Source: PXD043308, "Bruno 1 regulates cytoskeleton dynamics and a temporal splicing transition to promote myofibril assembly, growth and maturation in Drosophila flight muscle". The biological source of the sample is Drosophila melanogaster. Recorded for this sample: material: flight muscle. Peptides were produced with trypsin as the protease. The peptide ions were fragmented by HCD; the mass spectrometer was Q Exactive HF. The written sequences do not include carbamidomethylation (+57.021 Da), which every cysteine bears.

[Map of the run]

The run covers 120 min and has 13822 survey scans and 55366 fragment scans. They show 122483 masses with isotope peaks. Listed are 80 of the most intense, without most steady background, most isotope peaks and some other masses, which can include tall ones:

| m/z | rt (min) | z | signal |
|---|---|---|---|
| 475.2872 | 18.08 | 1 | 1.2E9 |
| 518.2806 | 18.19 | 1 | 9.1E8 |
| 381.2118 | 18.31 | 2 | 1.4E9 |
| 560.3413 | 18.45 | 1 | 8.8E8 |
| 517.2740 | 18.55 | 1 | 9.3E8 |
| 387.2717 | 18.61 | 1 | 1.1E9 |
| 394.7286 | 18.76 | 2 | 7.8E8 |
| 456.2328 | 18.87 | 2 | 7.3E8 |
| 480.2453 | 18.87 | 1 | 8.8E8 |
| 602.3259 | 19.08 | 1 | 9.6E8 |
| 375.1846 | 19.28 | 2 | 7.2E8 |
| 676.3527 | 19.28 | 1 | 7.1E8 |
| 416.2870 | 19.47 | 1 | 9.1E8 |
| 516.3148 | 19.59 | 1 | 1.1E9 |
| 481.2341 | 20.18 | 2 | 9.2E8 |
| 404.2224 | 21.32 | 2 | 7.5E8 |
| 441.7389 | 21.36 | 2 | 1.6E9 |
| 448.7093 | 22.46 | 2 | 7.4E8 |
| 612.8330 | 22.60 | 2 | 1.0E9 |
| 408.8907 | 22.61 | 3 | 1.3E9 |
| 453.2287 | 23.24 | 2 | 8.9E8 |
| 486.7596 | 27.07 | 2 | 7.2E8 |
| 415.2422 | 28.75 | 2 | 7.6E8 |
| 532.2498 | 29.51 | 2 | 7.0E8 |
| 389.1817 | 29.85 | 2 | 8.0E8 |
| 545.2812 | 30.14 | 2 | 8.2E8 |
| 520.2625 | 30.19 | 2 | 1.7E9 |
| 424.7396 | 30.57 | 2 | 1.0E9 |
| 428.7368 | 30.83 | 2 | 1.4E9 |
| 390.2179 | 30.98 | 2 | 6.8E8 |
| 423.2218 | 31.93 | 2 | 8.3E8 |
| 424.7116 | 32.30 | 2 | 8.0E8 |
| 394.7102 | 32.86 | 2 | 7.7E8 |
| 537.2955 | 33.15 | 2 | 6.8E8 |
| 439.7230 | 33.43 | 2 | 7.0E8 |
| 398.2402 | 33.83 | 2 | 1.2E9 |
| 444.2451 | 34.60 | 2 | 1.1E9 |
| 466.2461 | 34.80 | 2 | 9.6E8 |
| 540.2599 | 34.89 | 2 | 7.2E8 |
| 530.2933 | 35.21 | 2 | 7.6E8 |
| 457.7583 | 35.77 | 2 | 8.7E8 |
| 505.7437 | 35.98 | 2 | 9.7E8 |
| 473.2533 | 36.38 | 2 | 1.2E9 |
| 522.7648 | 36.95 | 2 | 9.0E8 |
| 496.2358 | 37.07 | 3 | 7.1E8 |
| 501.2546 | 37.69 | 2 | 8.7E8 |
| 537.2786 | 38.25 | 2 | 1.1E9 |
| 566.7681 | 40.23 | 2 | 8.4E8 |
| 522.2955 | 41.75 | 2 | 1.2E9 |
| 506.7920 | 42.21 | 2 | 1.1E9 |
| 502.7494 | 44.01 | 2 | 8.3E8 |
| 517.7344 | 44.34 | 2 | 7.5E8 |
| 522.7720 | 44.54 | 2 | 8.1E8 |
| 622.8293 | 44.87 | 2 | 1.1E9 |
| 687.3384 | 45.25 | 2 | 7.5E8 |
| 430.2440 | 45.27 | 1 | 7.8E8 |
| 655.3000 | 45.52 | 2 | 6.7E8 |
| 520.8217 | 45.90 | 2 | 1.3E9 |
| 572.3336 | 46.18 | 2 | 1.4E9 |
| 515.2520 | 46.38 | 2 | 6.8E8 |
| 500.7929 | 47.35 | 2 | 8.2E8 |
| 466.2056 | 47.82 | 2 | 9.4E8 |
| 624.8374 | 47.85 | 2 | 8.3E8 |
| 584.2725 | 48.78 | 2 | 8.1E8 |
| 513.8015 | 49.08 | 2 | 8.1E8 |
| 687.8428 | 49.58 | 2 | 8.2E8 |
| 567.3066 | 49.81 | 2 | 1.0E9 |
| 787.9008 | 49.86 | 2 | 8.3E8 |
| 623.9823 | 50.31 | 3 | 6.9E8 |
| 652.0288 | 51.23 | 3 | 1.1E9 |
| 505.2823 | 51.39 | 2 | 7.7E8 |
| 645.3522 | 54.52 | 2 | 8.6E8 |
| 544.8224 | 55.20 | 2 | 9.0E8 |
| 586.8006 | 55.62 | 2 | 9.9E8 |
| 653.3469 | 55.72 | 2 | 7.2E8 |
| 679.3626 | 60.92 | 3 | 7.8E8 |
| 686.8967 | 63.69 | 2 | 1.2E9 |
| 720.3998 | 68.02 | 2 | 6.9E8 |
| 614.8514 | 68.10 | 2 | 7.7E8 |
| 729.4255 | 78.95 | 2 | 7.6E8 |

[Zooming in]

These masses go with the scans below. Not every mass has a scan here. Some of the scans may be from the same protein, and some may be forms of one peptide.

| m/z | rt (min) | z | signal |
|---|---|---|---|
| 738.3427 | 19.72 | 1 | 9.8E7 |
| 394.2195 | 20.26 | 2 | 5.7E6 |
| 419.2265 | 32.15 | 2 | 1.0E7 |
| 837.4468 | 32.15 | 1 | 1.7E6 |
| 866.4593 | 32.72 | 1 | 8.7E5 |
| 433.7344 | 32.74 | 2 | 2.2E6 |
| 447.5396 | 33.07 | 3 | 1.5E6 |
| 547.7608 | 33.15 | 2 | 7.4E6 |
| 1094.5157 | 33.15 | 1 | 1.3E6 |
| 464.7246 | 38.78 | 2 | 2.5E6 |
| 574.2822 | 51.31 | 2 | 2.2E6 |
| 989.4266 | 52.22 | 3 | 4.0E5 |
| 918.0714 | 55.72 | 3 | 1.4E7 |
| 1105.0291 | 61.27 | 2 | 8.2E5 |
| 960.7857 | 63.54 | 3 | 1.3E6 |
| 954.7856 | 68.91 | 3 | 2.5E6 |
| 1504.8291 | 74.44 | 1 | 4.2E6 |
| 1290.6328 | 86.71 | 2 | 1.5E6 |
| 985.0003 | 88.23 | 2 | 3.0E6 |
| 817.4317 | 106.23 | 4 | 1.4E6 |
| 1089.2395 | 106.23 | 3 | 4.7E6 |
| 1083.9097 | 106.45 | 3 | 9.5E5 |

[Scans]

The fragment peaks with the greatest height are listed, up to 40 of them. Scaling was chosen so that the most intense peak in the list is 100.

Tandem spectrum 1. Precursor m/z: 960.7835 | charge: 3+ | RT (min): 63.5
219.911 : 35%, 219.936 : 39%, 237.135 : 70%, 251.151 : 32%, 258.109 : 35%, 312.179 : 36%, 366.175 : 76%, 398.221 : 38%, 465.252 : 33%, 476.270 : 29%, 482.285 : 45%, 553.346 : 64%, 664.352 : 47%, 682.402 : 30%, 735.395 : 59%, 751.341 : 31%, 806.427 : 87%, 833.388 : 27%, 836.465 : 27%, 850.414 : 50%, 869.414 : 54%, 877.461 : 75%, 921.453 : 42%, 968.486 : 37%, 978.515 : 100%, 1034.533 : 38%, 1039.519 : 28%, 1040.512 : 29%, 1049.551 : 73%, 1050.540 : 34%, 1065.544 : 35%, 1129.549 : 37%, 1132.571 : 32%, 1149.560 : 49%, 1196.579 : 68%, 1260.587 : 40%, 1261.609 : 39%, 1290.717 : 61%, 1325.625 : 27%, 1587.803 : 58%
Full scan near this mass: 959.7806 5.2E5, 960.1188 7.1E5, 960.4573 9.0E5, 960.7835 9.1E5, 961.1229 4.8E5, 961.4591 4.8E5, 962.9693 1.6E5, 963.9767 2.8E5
Ranked matches:
- VHEVFEQVANSYDVMNDAM(+15.99)SLGIHR as its M+3 isotope 0.80
- VHEVFEQVAN(+0.98)SYDVMNDAM(+15.99)SLGIHR as its M+2 isotope 0.05
Deamidation and a 13C precursor both add about 1 Da.
Source protein: 2-methoxy-6-polyprenyl-1,4-benzoquinol methylase, mitochondrial (Coq5, Q9VYF8)
Peak assignments, assuming the first:
219.911 : 35% [?], 219.936 : 39% [?], 237.135 : 70% [b2], 251.151 : 32% [?], 258.109 : 35% [?], 312.179 : 36% [y2], 366.175 : 76% [b3], 398.221 : 38% [?], 465.252 : 33% [b4], 476.270 : 29% [?], 482.285 : 45% [y4], 553.346 : 64% [?], 664.352 : 47% [?], 682.402 : 30% [y6], 735.395 : 59% [?], 751.341 : 31% [b13-NH3²⁺], 806.427 : 87% [?], 833.388 : 27% [?], 836.465 : 27% [?], 850.414 : 50% [?], 869.414 : 54% [b7], 877.461 : 75% [?], 921.453 : 42% [?], 968.486 : 37% [b8], 978.515 : 100% [?], 1034.533 : 38% [?], 1039.519 : 28% [b9], 1040.512 : 29% [?], 1049.551 : 73% [?], 1050.540 : 34% [?], 1065.544 : 35% [y10-CH4SO], 1129.549 : 37% [y10], 1132.571 : 32% [?], 1149.560 : 49% [?], 1196.579 : 68% [y11-CH4SO], 1260.587 : 40% [y11], 1261.609 : 39% [?], 1290.717 : 61% [?], 1325.625 : 27% [?], 1587.803 : 58% [?]

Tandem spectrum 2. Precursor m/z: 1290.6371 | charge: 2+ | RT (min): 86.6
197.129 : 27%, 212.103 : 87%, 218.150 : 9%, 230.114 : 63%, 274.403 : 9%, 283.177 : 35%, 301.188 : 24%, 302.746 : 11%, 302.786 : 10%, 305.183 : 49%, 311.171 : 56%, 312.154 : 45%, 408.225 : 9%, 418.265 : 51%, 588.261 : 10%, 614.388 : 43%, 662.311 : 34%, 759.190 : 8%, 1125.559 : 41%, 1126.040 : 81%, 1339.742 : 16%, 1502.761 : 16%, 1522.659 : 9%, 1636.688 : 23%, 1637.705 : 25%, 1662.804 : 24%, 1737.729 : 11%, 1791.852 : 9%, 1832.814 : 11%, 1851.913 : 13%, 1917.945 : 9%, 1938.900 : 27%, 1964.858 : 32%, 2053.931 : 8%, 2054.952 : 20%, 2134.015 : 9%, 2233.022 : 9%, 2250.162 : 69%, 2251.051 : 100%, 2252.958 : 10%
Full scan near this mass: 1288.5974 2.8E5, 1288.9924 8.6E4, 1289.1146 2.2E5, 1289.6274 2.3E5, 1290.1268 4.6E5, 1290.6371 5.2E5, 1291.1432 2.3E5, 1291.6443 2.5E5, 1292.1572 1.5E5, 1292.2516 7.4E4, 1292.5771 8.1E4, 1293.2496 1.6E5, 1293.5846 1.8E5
Ranked matches: no reliable match

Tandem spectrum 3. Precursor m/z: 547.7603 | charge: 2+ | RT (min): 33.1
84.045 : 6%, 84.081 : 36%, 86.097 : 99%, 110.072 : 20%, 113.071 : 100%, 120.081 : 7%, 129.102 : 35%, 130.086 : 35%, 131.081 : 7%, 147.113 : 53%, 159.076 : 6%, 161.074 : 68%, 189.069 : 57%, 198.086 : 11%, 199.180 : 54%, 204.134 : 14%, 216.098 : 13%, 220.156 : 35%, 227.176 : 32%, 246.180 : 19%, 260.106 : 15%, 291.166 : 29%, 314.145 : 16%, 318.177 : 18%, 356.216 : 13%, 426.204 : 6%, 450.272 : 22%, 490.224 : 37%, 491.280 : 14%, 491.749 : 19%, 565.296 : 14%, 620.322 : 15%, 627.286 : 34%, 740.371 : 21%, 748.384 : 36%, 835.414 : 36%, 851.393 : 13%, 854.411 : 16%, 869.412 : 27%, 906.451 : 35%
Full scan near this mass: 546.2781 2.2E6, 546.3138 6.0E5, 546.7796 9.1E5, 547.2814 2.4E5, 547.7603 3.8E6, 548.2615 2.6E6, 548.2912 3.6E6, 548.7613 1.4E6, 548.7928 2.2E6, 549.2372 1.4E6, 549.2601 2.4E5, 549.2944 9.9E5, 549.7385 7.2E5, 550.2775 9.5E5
Ranked matches:
- GMASGAESISGK 0.99
Source protein: 2-methoxy-6-polyprenyl-1,4-benzoquinol methylase, mitochondrial (Coq5, Q9VYF8)
Peak assignments:
84.045 : 6% [imm(E-H2O)], 84.081 : 36% [imm(K-NH3)], 86.097 : 99% [imm(L/I)], 110.072 : 20% [?], 113.071 : 100% [?], 120.081 : 7% [?], 129.102 : 35% [y1-H2O], 130.086 : 35% [y1-NH3], 131.081 : 7% [AS-CO internal], 147.113 : 53% [y1], 159.076 : 6% [AS internal], 161.074 : 68% [a2], 189.069 : 57% [b2], 198.086 : 11% [ASG-H2O internal], 199.180 : 54% [?], 204.134 : 14% [y2], 216.098 : 13% [ASG internal], 220.156 : 35% [?], 227.176 : 32% [?], 246.180 : 19% [?], 260.106 : 15% [b3], 291.166 : 29% [y3], 314.145 : 16% [?], 318.177 : 18% [?], 356.216 : 13% [?], 426.204 : 6% [?], 450.272 : 22% [?], 490.224 : 37% [?], 491.280 : 14% [y5], 491.749 : 19% [?], 565.296 : 14% [?], 620.322 : 15% [y6], 627.286 : 34% [?], 740.371 : 21% [?], 748.384 : 36% [y8], 835.414 : 36% [y9], 851.393 : 13% [?], 854.411 : 16% [?], 869.412 : 27% [?], 906.451 : 35% [y10]
Likely interfering peptide: LLELHGDGGGK, 2+, precursor 548.29. Ions: 227.176: b2; 318.177: y4; 356.216: b3; 490.224: y6; 627.286: y7; 740.371: y8; 869.412: y9

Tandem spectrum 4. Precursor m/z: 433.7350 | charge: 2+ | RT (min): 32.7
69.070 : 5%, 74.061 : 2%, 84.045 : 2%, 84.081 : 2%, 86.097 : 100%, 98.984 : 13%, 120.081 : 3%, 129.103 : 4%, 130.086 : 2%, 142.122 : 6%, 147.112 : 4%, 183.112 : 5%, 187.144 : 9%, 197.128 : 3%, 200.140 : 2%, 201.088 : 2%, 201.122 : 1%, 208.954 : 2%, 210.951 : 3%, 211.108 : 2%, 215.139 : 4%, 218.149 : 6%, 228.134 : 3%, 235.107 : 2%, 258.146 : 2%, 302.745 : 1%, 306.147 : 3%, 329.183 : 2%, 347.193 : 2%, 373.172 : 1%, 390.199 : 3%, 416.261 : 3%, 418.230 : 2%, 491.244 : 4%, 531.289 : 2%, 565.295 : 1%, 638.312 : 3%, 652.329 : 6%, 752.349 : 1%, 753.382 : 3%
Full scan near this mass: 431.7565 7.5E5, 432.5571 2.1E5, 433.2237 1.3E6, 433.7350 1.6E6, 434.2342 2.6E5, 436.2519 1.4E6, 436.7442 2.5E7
Ranked matches:
- ITSFAEAK 0.99
Source protein: Serine/threonine-protein phosphatase 2B catalytic subunit 2 (Pp2B-14D, Q27889) (or a close relative)
Peak assignments:
69.070 : 5% [?], 74.061 : 2% [imm(T)], 84.045 : 2% [imm(E-H2O)], 84.081 : 2% [imm(K-NH3)], 86.097 : 100% [imm(L/I)], 98.984 : 13% [?], 120.081 : 3% [imm(F)], 129.103 : 4% [y1-H2O], 130.086 : 2% [y1-NH3], 142.122 : 6% [?], 147.112 : 4% [y1], 183.112 : 5% [?], 187.144 : 9% [a2], 197.128 : 3% [b2-H2O], 200.140 : 2% [y2-H2O], 201.088 : 2% [AE internal], 201.122 : 1% [y2-NH3], 208.954 : 2% [?], 210.951 : 3% [?], 211.108 : 2% [?], 215.139 : 4% [b2], 218.149 : 6% [y2], 228.134 : 3% [?], 235.107 : 2% [SF internal], 258.146 : 2% [?], 302.745 : 1% [?], 306.147 : 3% [SFA internal], 329.183 : 2% [y3-H2O], 347.193 : 2% [y3], 373.172 : 1% [?], 390.199 : 3% [?], 416.261 : 3% [?], 418.230 : 2% [y4], 491.244 : 4% [?], 531.289 : 2% [?], 565.295 : 1% [y5], 638.312 : 3% [?], 652.329 : 6% [y6], 752.349 : 1% [?], 753.382 : 3% [y7]

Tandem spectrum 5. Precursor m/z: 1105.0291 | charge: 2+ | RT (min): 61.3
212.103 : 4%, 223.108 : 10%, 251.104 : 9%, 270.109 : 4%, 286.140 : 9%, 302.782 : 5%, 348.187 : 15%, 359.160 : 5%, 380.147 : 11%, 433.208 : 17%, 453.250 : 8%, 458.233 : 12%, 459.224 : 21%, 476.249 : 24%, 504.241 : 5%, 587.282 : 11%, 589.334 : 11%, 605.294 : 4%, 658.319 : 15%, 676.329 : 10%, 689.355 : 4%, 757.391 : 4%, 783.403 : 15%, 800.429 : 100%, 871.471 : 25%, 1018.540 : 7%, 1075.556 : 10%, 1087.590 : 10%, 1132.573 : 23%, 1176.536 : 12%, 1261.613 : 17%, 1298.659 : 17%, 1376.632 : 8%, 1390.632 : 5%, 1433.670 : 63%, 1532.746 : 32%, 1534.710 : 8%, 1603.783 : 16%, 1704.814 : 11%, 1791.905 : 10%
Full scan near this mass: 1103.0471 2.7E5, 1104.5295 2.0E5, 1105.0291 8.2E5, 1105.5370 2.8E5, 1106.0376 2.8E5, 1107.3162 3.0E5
Ranked matches: none found
Several fragments fit a peptide of similar m/z: FGLDATAVGDEGGFAPNIQSNK, 2+, precursor 1104.54. Ions: 348.187: y3; 433.208: b4; 476.249: y4; 589.334: y5; 605.294: b6; 676.329: b7; 800.429: y7; 1075.556: y10; 1132.573: y11; 1261.613: y12; 1433.670: y14; 1704.814: y17

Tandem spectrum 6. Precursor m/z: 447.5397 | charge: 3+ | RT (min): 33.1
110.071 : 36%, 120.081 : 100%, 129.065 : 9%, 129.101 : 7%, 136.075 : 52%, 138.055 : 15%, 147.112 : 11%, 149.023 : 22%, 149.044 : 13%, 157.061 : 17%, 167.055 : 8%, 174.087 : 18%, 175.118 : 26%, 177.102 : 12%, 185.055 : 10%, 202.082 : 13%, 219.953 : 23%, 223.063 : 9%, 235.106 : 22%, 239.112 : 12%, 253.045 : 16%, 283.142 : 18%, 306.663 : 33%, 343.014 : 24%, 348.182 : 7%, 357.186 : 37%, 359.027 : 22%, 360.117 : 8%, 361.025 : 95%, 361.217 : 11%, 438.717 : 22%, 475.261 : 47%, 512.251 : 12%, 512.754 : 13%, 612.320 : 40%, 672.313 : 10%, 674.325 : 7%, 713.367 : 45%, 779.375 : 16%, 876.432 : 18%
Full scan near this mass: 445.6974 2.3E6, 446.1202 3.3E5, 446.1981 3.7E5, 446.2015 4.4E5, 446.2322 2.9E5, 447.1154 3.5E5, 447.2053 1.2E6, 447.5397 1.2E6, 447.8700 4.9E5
Ranked matches:
- NSDFYTHNSVR as its M+1 isotope 0.99
Source protein: Serine/threonine-protein phosphatase 2B catalytic subunit 2 (Pp2B-14D, Q27889) (or a close relative)
Peak assignments:
110.071 : 36% [imm(H)], 120.081 : 100% [imm(F)], 129.065 : 9% [?], 129.101 : 7% [?], 136.075 : 52% [imm(Y)], 138.055 : 15% [?], 147.112 : 11% [?], 149.023 : 22% [?], 149.044 : 13% [?], 157.061 : 17% [?], 167.055 : 8% [?], 174.087 : 18% [a2], 175.118 : 26% [y1], 177.102 : 12% [?], 185.055 : 10% [b2-NH3], 202.082 : 13% [b2], 219.953 : 23% [?], 223.063 : 9% [?], 235.106 : 22% [?], 239.112 : 12% [TH internal], 253.045 : 16% [?], 283.142 : 18% [?], 306.663 : 33% [y5²⁺], 343.014 : 24% [?], 348.182 : 7% [y6-H2O²⁺], 357.186 : 37% [y6²⁺], 359.027 : 22% [?], 360.117 : 8% [?], 361.025 : 95% [?], 361.217 : 11% [y3], 438.717 : 22% [y7²⁺], 475.261 : 47% [y4], 512.251 : 12% [y8²⁺], 512.754 : 13% [y8²⁺+i], 612.320 : 40% [y5], 672.313 : 10% [?], 674.325 : 7% [?], 713.367 : 45% [y6], 779.375 : 16% [?], 876.432 : 18% [y7]

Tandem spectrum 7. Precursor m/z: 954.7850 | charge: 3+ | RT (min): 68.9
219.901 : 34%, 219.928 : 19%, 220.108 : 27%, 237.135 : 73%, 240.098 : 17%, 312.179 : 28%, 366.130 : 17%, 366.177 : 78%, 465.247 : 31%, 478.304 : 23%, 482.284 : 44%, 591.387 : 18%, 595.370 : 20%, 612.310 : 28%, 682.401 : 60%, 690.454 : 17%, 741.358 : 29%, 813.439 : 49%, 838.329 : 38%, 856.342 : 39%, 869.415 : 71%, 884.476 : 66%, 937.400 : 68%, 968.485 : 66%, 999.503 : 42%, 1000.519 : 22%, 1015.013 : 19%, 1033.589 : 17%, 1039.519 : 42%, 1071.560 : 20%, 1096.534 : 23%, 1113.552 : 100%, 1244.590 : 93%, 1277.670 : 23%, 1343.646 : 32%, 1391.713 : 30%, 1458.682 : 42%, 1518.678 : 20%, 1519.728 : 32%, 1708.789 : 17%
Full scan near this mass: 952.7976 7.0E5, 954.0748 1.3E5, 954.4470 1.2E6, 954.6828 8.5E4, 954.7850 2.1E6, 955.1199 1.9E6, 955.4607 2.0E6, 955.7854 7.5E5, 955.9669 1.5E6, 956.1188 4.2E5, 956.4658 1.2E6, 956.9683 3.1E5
Ranked matches:
- VHEVFEQVANSYDVMNDAMSLGIHR as its M+1 isotope 0.99
Source protein: 2-methoxy-6-polyprenyl-1,4-benzoquinol methylase, mitochondrial (Coq5, Q9VYF8)
Peak assignments:
219.901 : 34% [?], 219.928 : 19% [?], 220.108 : 27% [?], 237.135 : 73% [b2], 240.098 : 17% [?], 312.179 : 28% [y2], 366.130 : 17% [SYD internal], 366.177 : 78% [b3], 465.247 : 31% [b4], 478.304 : 23% [?], 482.284 : 44% [y4], 591.387 : 18% [?], 595.370 : 20% [y5], 612.310 : 28% [b5], 682.401 : 60% [y6], 690.454 : 17% [?], 741.358 : 29% [b6], 813.439 : 49% [y7], 838.329 : 38% [?], 856.342 : 39% [?], 869.415 : 71% [b7], 884.476 : 66% [y8], 937.400 : 68% [?], 968.485 : 66% [b8], 999.503 : 42% [y9], 1000.519 : 22% [?], 1015.013 : 19% [?], 1033.589 : 17% [?], 1039.519 : 42% [b9], 1071.560 : 20% [?], 1096.534 : 23% [?], 1113.552 : 100% [y10], 1244.590 : 93% [y11], 1277.670 : 23% [?], 1343.646 : 32% [y12], 1391.713 : 30% [?], 1458.682 : 42% [y13], 1518.678 : 20% [b13], 1519.728 : 32% [?], 1708.789 : 17% [y15]

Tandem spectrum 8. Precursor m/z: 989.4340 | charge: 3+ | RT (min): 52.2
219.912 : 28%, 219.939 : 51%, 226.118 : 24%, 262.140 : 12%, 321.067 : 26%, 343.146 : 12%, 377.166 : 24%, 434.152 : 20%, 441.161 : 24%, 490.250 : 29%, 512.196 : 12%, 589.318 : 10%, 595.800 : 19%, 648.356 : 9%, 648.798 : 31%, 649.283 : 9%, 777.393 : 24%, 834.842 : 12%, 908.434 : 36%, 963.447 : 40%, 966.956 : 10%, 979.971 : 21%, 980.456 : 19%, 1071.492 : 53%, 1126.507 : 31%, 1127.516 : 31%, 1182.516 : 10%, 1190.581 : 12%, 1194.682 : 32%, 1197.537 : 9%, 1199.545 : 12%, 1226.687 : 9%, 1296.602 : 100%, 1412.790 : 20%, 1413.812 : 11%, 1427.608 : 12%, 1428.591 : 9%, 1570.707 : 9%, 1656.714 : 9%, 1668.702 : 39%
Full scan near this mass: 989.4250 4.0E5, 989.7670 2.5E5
Ranked matches:
- CCIESGTHHVDVSGEPQYMETMQLR as its M+2 isotope 0.90
Source protein: AT14148p (Sccpdh1, Q9VN86)
Peak assignments:
219.912 : 28% [?], 219.939 : 51% [?], 226.118 : 24% [PQ internal], 262.140 : 12% [?], 321.067 : 26% [b2], 343.146 : 12% [?], 377.166 : 24% [?], 434.152 : 20% [b3], 441.161 : 24% [?], 490.250 : 29% [?], 512.196 : 12% [?], 589.318 : 10% [?], 595.800 : 19% [?], 648.356 : 9% [y5], 648.798 : 31% [y10²⁺], 649.283 : 9% [?], 777.393 : 24% [y6], 834.842 : 12% [b15²⁺], 908.434 : 36% [y7], 963.447 : 40% [?], 966.956 : 10% [?], 979.971 : 21% [?], 980.456 : 19% [?], 1071.492 : 53% [y8], 1126.507 : 31% [?], 1127.516 : 31% [?], 1182.516 : 10% [y9-NH3], 1190.581 : 12% [?], 1194.682 : 32% [?], 1197.537 : 9% [?], 1199.545 : 12% [y9], 1226.687 : 9% [?], 1296.602 : 100% [y10], 1412.790 : 20% [?], 1413.812 : 11% [?], 1427.608 : 12% [?], 1428.591 : 9% [?], 1570.707 : 9% [?], 1656.714 : 9% [?], 1668.702 : 39% [b15]

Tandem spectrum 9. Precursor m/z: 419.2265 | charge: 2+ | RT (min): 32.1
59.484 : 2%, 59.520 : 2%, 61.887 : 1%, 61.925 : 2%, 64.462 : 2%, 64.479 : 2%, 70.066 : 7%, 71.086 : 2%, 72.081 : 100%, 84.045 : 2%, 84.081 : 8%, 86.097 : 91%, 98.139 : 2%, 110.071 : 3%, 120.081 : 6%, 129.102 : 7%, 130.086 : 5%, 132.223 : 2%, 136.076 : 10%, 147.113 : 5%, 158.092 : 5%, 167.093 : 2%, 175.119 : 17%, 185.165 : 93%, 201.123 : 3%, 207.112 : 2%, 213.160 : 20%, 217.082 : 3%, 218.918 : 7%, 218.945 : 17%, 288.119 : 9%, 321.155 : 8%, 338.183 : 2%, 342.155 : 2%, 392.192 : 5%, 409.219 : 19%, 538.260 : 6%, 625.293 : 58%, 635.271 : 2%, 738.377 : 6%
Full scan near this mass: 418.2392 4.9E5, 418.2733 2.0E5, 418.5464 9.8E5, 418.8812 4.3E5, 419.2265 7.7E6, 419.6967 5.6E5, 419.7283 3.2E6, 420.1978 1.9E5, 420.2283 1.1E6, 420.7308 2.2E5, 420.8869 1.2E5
Ranked matches:
- VLSEAYR 0.99
Source protein: 2-methoxy-6-polyprenyl-1,4-benzoquinol methylase, mitochondrial (Coq5, Q9VYF8)
Peak assignments:
59.484 : 2% [?], 59.520 : 2% [?], 61.887 : 1% [?], 61.925 : 2% [?], 64.462 : 2% [?], 64.479 : 2% [?], 70.066 : 7% [?], 71.086 : 2% [?], 72.081 : 100% [imm(V)], 84.045 : 2% [imm(E-H2O)], 84.081 : 8% [?], 86.097 : 91% [imm(L/I)], 98.139 : 2% [?], 110.071 : 3% [?], 120.081 : 6% [?], 129.102 : 7% [?], 130.086 : 5% [?], 132.223 : 2% [?], 136.076 : 10% [imm(Y)], 147.113 : 5% [?], 158.092 : 5% [y1-NH3], 167.093 : 2% [?], 175.119 : 17% [y1], 185.165 : 93% [a2], 201.123 : 3% [LS internal], 207.112 : 2% [?], 213.160 : 20% [b2], 217.082 : 3% [SE internal], 218.918 : 7% [?], 218.945 : 17% [?], 288.119 : 9% [SEA internal], 321.155 : 8% [y2-NH3], 338.183 : 2% [y2], 342.155 : 2% [?], 392.192 : 5% [y3-NH3], 409.219 : 19% [y3], 538.260 : 6% [y4], 625.293 : 58% [y5], 635.271 : 2% [?], 738.377 : 6% [y6]

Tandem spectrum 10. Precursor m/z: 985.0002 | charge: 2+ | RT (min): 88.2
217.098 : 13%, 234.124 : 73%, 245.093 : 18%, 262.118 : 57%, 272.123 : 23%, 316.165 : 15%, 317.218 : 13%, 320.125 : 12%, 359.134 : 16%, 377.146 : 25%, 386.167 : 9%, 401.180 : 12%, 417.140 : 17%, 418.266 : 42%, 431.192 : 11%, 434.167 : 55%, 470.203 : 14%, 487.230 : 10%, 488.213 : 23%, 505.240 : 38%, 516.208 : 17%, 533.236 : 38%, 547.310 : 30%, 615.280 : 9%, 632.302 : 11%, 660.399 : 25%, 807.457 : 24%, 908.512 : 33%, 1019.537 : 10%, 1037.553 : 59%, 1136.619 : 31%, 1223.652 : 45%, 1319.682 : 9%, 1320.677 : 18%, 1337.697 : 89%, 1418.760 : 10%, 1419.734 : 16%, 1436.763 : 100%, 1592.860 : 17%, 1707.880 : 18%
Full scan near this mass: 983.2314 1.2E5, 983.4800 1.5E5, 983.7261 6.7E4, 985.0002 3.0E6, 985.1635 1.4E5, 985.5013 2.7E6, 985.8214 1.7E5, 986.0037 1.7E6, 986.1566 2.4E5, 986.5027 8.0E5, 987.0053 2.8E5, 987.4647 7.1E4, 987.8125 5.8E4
Ranked matches:
- NFDGVVNSVETFLETGIK 0.99
Source protein: AT14148p (Sccpdh1, Q9VN86)
Peak assignments:
217.098 : 13% [?], 234.124 : 73% [a2], 245.093 : 18% [b2-NH3], 262.118 : 57% [b2], 272.123 : 23% [DGV internal], 316.165 : 15% [?], 317.218 : 13% [y3], 320.125 : 12% [FDG internal], 359.134 : 16% [b3-H2O], 377.146 : 25% [b3], 386.167 : 9% [?], 401.180 : 12% [?], 417.140 : 17% [b4-NH3], 418.266 : 42% [y4], 431.192 : 11% [?], 434.167 : 55% [b4], 470.203 : 14% [?], 487.230 : 10% [?], 488.213 : 23% [?], 505.240 : 38% [a5], 516.208 : 17% [b5-NH3], 533.236 : 38% [b5], 547.310 : 30% [y5], 615.280 : 9% [b6-NH3], 632.302 : 11% [b6], 660.399 : 25% [y6], 807.457 : 24% [y7], 908.512 : 33% [y8], 1019.537 : 10% [y9-H2O], 1037.553 : 59% [y9], 1136.619 : 31% [y10], 1223.652 : 45% [y11], 1319.682 : 9% [y12-H2O], 1320.677 : 18% [y12-NH3], 1337.697 : 89% [y12], 1418.760 : 10% [y13-H2O], 1419.734 : 16% [y13-NH3], 1436.763 : 100% [y13], 1592.860 : 17% [y15], 1707.880 : 18% [y16]

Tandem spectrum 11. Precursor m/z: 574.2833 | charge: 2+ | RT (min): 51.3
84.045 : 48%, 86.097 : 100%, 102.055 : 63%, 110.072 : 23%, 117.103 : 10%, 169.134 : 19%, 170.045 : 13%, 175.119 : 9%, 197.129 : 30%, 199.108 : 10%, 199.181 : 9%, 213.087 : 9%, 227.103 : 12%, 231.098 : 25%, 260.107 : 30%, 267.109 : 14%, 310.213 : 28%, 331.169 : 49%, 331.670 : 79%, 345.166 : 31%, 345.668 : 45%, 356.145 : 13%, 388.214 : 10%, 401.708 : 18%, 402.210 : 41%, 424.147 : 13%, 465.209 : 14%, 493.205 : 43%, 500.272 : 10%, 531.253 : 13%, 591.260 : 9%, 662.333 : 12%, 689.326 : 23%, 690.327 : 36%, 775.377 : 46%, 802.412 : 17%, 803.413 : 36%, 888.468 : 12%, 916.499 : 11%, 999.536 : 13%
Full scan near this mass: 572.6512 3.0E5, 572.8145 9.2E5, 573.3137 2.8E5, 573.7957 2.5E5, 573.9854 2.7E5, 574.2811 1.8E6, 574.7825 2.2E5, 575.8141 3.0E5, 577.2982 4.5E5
Ranked matches:
- VCLPFPGSDR 0.75
Source protein: AT14148p (Sccpdh1, Q9VN86), if the peptide is right
Peak assignments:
84.045 : 48% [?], 86.097 : 100% [imm(L/I)], 102.055 : 63% [?], 110.072 : 23% [?], 117.103 : 10% [?], 169.134 : 19% [?], 170.045 : 13% [?], 175.119 : 9% [y1], 197.129 : 30% [?], 199.108 : 10% [?], 199.181 : 9% [?], 213.087 : 9% [?], 227.103 : 12% [?], 231.098 : 25% [?], 260.107 : 30% [b2], 267.109 : 14% [?], 310.213 : 28% [?], 331.169 : 49% [?], 331.670 : 79% [?], 345.166 : 31% [?], 345.668 : 45% [?], 356.145 : 13% [?], 388.214 : 10% [?], 401.708 : 18% [?], 402.210 : 41% [?], 424.147 : 13% [?], 465.209 : 14% [?], 493.205 : 43% [?], 500.272 : 10% [?], 531.253 : 13% [y5], 591.260 : 9% [?], 662.333 : 12% [?], 689.326 : 23% [?], 690.327 : 36% [?], 775.377 : 46% [y7], 802.412 : 17% [?], 803.413 : 36% [?], 888.468 : 12% [y8], 916.499 : 11% [?], 999.536 : 13% [?]

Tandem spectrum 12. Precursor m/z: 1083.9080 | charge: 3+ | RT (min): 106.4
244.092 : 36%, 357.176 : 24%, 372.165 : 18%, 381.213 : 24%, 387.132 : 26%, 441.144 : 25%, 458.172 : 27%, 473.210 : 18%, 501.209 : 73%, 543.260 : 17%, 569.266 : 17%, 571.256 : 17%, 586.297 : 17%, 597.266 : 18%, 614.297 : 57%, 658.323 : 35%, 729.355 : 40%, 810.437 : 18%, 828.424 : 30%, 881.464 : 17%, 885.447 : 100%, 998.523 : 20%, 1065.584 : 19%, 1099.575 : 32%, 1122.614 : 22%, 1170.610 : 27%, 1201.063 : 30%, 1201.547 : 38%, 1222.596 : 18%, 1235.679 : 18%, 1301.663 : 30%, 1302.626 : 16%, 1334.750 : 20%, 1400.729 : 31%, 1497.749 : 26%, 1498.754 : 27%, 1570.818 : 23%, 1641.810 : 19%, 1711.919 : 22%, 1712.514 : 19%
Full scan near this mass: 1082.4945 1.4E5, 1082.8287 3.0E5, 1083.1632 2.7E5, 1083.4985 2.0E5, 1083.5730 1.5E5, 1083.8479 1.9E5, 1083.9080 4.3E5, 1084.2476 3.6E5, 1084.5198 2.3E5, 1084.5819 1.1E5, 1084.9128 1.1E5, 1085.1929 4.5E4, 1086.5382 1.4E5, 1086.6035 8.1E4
Ranked matches:
- AWNEIPDIVGGSALALAGIVMATIGVANYYAK as its M+1 isotope 0.90
Source protein: NADH dehydrogenase [ubiquinone] 1 alpha subcomplex subunit 3 (NdufA3, Q9W380)
Peak assignments:
244.092 : 36% [NE internal], 357.176 : 24% [NEI internal], 372.165 : 18% [b3], 381.213 : 24% [y3], 387.132 : 26% [?], 441.144 : 25% [?], 458.172 : 27% [?], 473.210 : 18% [?], 501.209 : 73% [b4], 543.260 : 17% [WNEI internal], 569.266 : 17% [?], 571.256 : 17% [?], 586.297 : 17% [a5], 597.266 : 18% [b5-NH3], 614.297 : 57% [b5], 658.323 : 35% [y5], 729.355 : 40% [y6], 810.437 : 18% [?], 828.424 : 30% [y7], 881.464 : 17% [?], 885.447 : 100% [y8], 998.523 : 20% [y9], 1065.584 : 19% [?], 1099.575 : 32% [y10], 1122.614 : 22% [?], 1170.610 : 27% [y11], 1201.063 : 30% [?], 1201.547 : 38% [?], 1222.596 : 18% [?], 1235.679 : 18% [?], 1301.663 : 30% [y12], 1302.626 : 16% [?], 1334.750 : 20% [?], 1400.729 : 31% [y13], 1497.749 : 26% [?], 1498.754 : 27% [?], 1570.818 : 23% [y15], 1641.810 : 19% [?], 1711.919 : 22% [?], 1712.514 : 19% [?]

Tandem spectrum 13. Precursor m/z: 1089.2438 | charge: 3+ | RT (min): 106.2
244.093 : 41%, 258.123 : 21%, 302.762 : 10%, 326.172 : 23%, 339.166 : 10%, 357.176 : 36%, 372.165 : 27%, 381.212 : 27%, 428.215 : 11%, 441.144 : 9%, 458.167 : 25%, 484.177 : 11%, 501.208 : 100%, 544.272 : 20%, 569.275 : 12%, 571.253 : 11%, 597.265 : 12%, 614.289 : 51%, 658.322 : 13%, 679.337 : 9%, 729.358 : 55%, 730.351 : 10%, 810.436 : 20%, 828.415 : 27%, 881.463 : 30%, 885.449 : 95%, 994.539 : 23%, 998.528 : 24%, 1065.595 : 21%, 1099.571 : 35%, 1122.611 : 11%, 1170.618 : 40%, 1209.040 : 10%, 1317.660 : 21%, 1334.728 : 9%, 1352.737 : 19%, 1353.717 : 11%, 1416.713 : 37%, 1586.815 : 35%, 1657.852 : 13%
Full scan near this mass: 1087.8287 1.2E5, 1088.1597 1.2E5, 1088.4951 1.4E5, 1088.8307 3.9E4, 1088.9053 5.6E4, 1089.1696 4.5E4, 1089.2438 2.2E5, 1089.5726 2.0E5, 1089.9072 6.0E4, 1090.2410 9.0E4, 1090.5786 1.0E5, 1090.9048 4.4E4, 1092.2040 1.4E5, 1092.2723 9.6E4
Ranked matches:
- AWNEIPDIVGGSALALAGIVM(+15.99)ATIGVANYYAK as its M+1 isotope 0.99
Source protein: NADH dehydrogenase [ubiquinone] 1 alpha subcomplex subunit 3 (NdufA3, Q9W380)
Peak assignments:
244.093 : 41% [NE internal], 258.123 : 21% [b2], 302.762 : 10% [?], 326.172 : 23% [IPD internal], 339.166 : 10% [NEI-H2O internal], 357.176 : 36% [NEI internal], 372.165 : 27% [b3], 381.212 : 27% [y3], 428.215 : 11% [?], 441.144 : 9% [?], 458.167 : 25% [?], 484.177 : 11% [b4-NH3], 501.208 : 100% [b4], 544.272 : 20% [y4], 569.275 : 12% [?], 571.253 : 11% [?], 597.265 : 12% [b5-NH3], 614.289 : 51% [b5], 658.322 : 13% [y5], 679.337 : 9% [?], 729.358 : 55% [y6], 730.351 : 10% [?], 810.436 : 20% [?], 828.415 : 27% [y7], 881.463 : 30% [?], 885.449 : 95% [y8], 994.539 : 23% [?], 998.528 : 24% [y9], 1065.595 : 21% [?], 1099.571 : 35% [y10], 1122.611 : 11% [?], 1170.618 : 40% [y11], 1209.040 : 10% [?], 1317.660 : 21% [y12], 1334.728 : 9% [?], 1352.737 : 19% [?], 1353.717 : 11% [?], 1416.713 : 37% [y13], 1586.815 : 35% [y15], 1657.852 : 13% [y16]

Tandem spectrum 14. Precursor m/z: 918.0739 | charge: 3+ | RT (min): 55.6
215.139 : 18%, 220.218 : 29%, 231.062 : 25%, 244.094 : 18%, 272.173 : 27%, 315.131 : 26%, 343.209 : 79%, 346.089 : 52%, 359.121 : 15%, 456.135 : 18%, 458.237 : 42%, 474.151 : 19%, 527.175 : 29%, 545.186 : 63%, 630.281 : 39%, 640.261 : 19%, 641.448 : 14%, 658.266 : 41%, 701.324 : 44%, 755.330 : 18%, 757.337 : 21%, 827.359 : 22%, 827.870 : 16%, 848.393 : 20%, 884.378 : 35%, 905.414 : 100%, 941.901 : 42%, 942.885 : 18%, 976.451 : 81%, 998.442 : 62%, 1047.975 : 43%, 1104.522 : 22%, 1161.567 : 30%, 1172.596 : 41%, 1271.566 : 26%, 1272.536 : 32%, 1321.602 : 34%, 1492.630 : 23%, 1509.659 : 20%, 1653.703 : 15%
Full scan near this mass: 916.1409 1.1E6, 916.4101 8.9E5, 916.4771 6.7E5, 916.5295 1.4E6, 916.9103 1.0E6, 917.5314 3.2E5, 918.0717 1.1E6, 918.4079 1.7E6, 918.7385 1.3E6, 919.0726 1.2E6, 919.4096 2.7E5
Ranked matches: unknown

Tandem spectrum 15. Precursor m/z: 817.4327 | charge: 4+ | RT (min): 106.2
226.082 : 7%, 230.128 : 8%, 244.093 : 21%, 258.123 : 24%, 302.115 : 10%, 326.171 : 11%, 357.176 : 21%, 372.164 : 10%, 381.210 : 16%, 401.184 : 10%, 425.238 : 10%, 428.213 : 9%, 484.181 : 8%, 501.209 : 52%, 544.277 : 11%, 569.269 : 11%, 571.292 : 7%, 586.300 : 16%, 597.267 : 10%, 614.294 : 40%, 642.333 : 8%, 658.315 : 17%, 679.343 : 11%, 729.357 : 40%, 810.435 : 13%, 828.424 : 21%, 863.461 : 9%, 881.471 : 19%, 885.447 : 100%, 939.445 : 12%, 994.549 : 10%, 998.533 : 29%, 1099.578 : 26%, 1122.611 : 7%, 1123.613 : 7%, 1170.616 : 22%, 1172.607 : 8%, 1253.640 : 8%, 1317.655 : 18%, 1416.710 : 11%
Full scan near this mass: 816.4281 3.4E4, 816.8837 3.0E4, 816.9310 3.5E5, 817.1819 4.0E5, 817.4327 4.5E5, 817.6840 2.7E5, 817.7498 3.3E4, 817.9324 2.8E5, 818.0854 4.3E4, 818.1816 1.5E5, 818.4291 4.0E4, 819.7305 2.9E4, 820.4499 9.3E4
Ranked matches:
- AWNEIPDIVGGSALALAGIVM(+15.99)ATIGVANYYAK as its M+2 isotope 0.99
Source protein: NADH dehydrogenase [ubiquinone] 1 alpha subcomplex subunit 3 (NdufA3, Q9W380)
Peak assignments:
226.082 : 7% [NE-H2O internal], 230.128 : 8% [a2], 244.093 : 21% [NE internal], 258.123 : 24% [b2], 302.115 : 10% [?], 326.171 : 11% [IPD internal], 357.176 : 21% [NEI internal], 372.164 : 10% [b3], 381.210 : 16% [y3], 401.184 : 10% [?], 425.238 : 10% [PDIV internal], 428.213 : 9% [?], 484.181 : 8% [b4-NH3], 501.209 : 52% [b4], 544.277 : 11% [y4], 569.269 : 11% [?], 571.292 : 7% [?], 586.300 : 16% [a5], 597.267 : 10% [b5-NH3], 614.294 : 40% [b5], 642.333 : 8% [?], 658.315 : 17% [y5], 679.343 : 11% [?], 729.357 : 40% [y6], 810.435 : 13% [?], 828.424 : 21% [y7], 863.461 : 9% [?], 881.471 : 19% [?], 885.447 : 100% [y8], 939.445 : 12% [?], 994.549 : 10% [?], 998.533 : 29% [y9], 1099.578 : 26% [y10], 1122.611 : 7% [?], 1123.613 : 7% [?], 1170.616 : 22% [y11], 1172.607 : 8% [?], 1253.640 : 8% [?], 1317.655 : 18% [y12], 1416.710 : 11% [y13]

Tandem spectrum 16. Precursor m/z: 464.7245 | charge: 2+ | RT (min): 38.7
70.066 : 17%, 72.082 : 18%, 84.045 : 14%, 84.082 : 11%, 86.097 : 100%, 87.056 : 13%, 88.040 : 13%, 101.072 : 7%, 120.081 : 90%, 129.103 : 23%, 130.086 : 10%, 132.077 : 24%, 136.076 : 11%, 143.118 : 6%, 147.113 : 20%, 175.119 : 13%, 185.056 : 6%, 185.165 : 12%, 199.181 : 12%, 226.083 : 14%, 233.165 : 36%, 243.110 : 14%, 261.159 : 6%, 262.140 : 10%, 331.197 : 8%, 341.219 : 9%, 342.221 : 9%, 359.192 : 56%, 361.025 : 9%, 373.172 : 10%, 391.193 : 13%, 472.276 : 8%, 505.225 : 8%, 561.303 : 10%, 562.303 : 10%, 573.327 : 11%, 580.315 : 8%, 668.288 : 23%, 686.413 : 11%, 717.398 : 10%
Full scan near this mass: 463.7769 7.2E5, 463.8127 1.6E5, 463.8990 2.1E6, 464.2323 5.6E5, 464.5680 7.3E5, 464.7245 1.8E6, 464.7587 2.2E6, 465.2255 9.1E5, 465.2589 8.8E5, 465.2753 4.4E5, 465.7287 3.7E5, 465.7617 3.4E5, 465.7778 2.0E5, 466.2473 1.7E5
Ranked matches:
- FLYDQDK 0.99
Source protein: AT14148p (Sccpdh1, Q9VN86)
Peak assignments:
70.066 : 17% [?], 72.082 : 18% [?], 84.045 : 14% [imm(Q-NH3)], 84.082 : 11% [imm(K-NH3)], 86.097 : 100% [imm(L/I)], 87.056 : 13% [?], 88.040 : 13% [imm(D)], 101.072 : 7% [imm(Q)], 120.081 : 90% [imm(F)], 129.103 : 23% [y1-H2O], 130.086 : 10% [y1-NH3], 132.077 : 24% [?], 136.076 : 11% [imm(Y)], 143.118 : 6% [?], 147.113 : 20% [y1], 175.119 : 13% [?], 185.056 : 6% [?], 185.165 : 12% [?], 199.181 : 12% [?], 226.083 : 14% [?], 233.165 : 36% [a2], 243.110 : 14% [?], 261.159 : 6% [b2], 262.140 : 10% [y2], 331.197 : 8% [?], 341.219 : 9% [?], 342.221 : 9% [?], 359.192 : 56% [?], 361.025 : 9% [?], 373.172 : 10% [y3-NH3], 391.193 : 13% [y6²⁺], 472.276 : 8% [?], 505.225 : 8% [y4], 561.303 : 10% [?], 562.303 : 10% [?], 573.327 : 11% [?], 580.315 : 8% [?], 668.288 : 23% [y5], 686.413 : 11% [?], 717.398 : 10% [?]
Likely interfering peptide: NQLTLPDK, 2+, precursor 464.76. Ions: 243.110: b2; 359.192: y3; 472.276: y4; 573.327: y5; 686.413: y6

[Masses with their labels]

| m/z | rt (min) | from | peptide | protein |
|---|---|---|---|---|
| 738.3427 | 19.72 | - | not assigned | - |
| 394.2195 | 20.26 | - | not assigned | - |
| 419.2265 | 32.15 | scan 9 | VLSEAYR | Coq5 |
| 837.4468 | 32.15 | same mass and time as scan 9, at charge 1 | VLSEAYR | Coq5 |
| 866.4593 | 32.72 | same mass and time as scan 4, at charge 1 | ITSFAEAK | Pp2B-14D (or a close relative) |
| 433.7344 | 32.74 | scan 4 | ITSFAEAK | Pp2B-14D (or a close relative) |
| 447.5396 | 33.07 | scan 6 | NSDFYTHNSVR as its M+1 isotope | Pp2B-14D (or a close relative) |
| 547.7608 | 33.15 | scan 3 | GMASGAESISGK | Coq5 |
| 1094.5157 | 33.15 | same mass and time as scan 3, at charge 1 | GMASGAESISGK | Coq5 |
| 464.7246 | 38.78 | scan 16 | FLYDQDK | Sccpdh1 |
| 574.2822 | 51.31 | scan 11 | VCLPFPGSDR (uncertain) | Sccpdh1, if the peptide is right |
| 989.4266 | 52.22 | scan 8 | CCIESGTHHVDVSGEPQYMETMQLR as its M+2 isotope | Sccpdh1 |
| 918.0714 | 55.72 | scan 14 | not assigned | - |
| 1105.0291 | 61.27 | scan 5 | not assigned | - |
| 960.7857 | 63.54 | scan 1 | VHEVFEQVANSYDVMNDAM(+15.99)SLGIHR as its M+3 isotope (uncertain) | Coq5 |
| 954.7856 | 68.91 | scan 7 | VHEVFEQVANSYDVMNDAMSLGIHR as its M+1 isotope | Coq5 |
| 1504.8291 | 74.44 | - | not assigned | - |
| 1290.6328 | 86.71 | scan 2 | not assigned | - |
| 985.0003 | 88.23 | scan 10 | NFDGVVNSVETFLETGIK | Sccpdh1 |
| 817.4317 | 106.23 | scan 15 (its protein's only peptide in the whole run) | AWNEIPDIVGGSALALAGIVM(+15.99)ATIGVANYYAK as its M+2 isotope | NdufA3 (rests on one peptide) |
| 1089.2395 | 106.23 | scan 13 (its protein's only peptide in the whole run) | AWNEIPDIVGGSALALAGIVM(+15.99)ATIGVANYYAK as its M+1 isotope | NdufA3 (rests on one peptide) |
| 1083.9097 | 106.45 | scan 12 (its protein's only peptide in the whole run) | AWNEIPDIVGGSALALAGIVMATIGVANYYAK as its M+1 isotope | NdufA3 (rests on one peptide) |

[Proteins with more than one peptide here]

- Scans 1, 3, 7 and 9: 3 peptides of 2-methoxy-6-polyprenyl-1,4-benzoquinol methylase, mitochondrial (Coq5, Q9VYF8). These scans cover residues 31-42, 62-86 and 202-208 of its 301 residues.
- Scans 4 and 6: 2 peptides of Serine/threonine-protein phosphatase 2B catalytic subunit 2 (Pp2B-14D, Q27889). These scans cover residues 310-320 and 525-532 of its 570 residues. Each could also come from a close relative.
- Scans 8, 10 and 16: 3 peptides of AT14148p (Sccpdh1, Q9VN86). These scans cover residues 102-126, 159-176 and 257-263 of its 430 residues. Scan 11 may belong here too.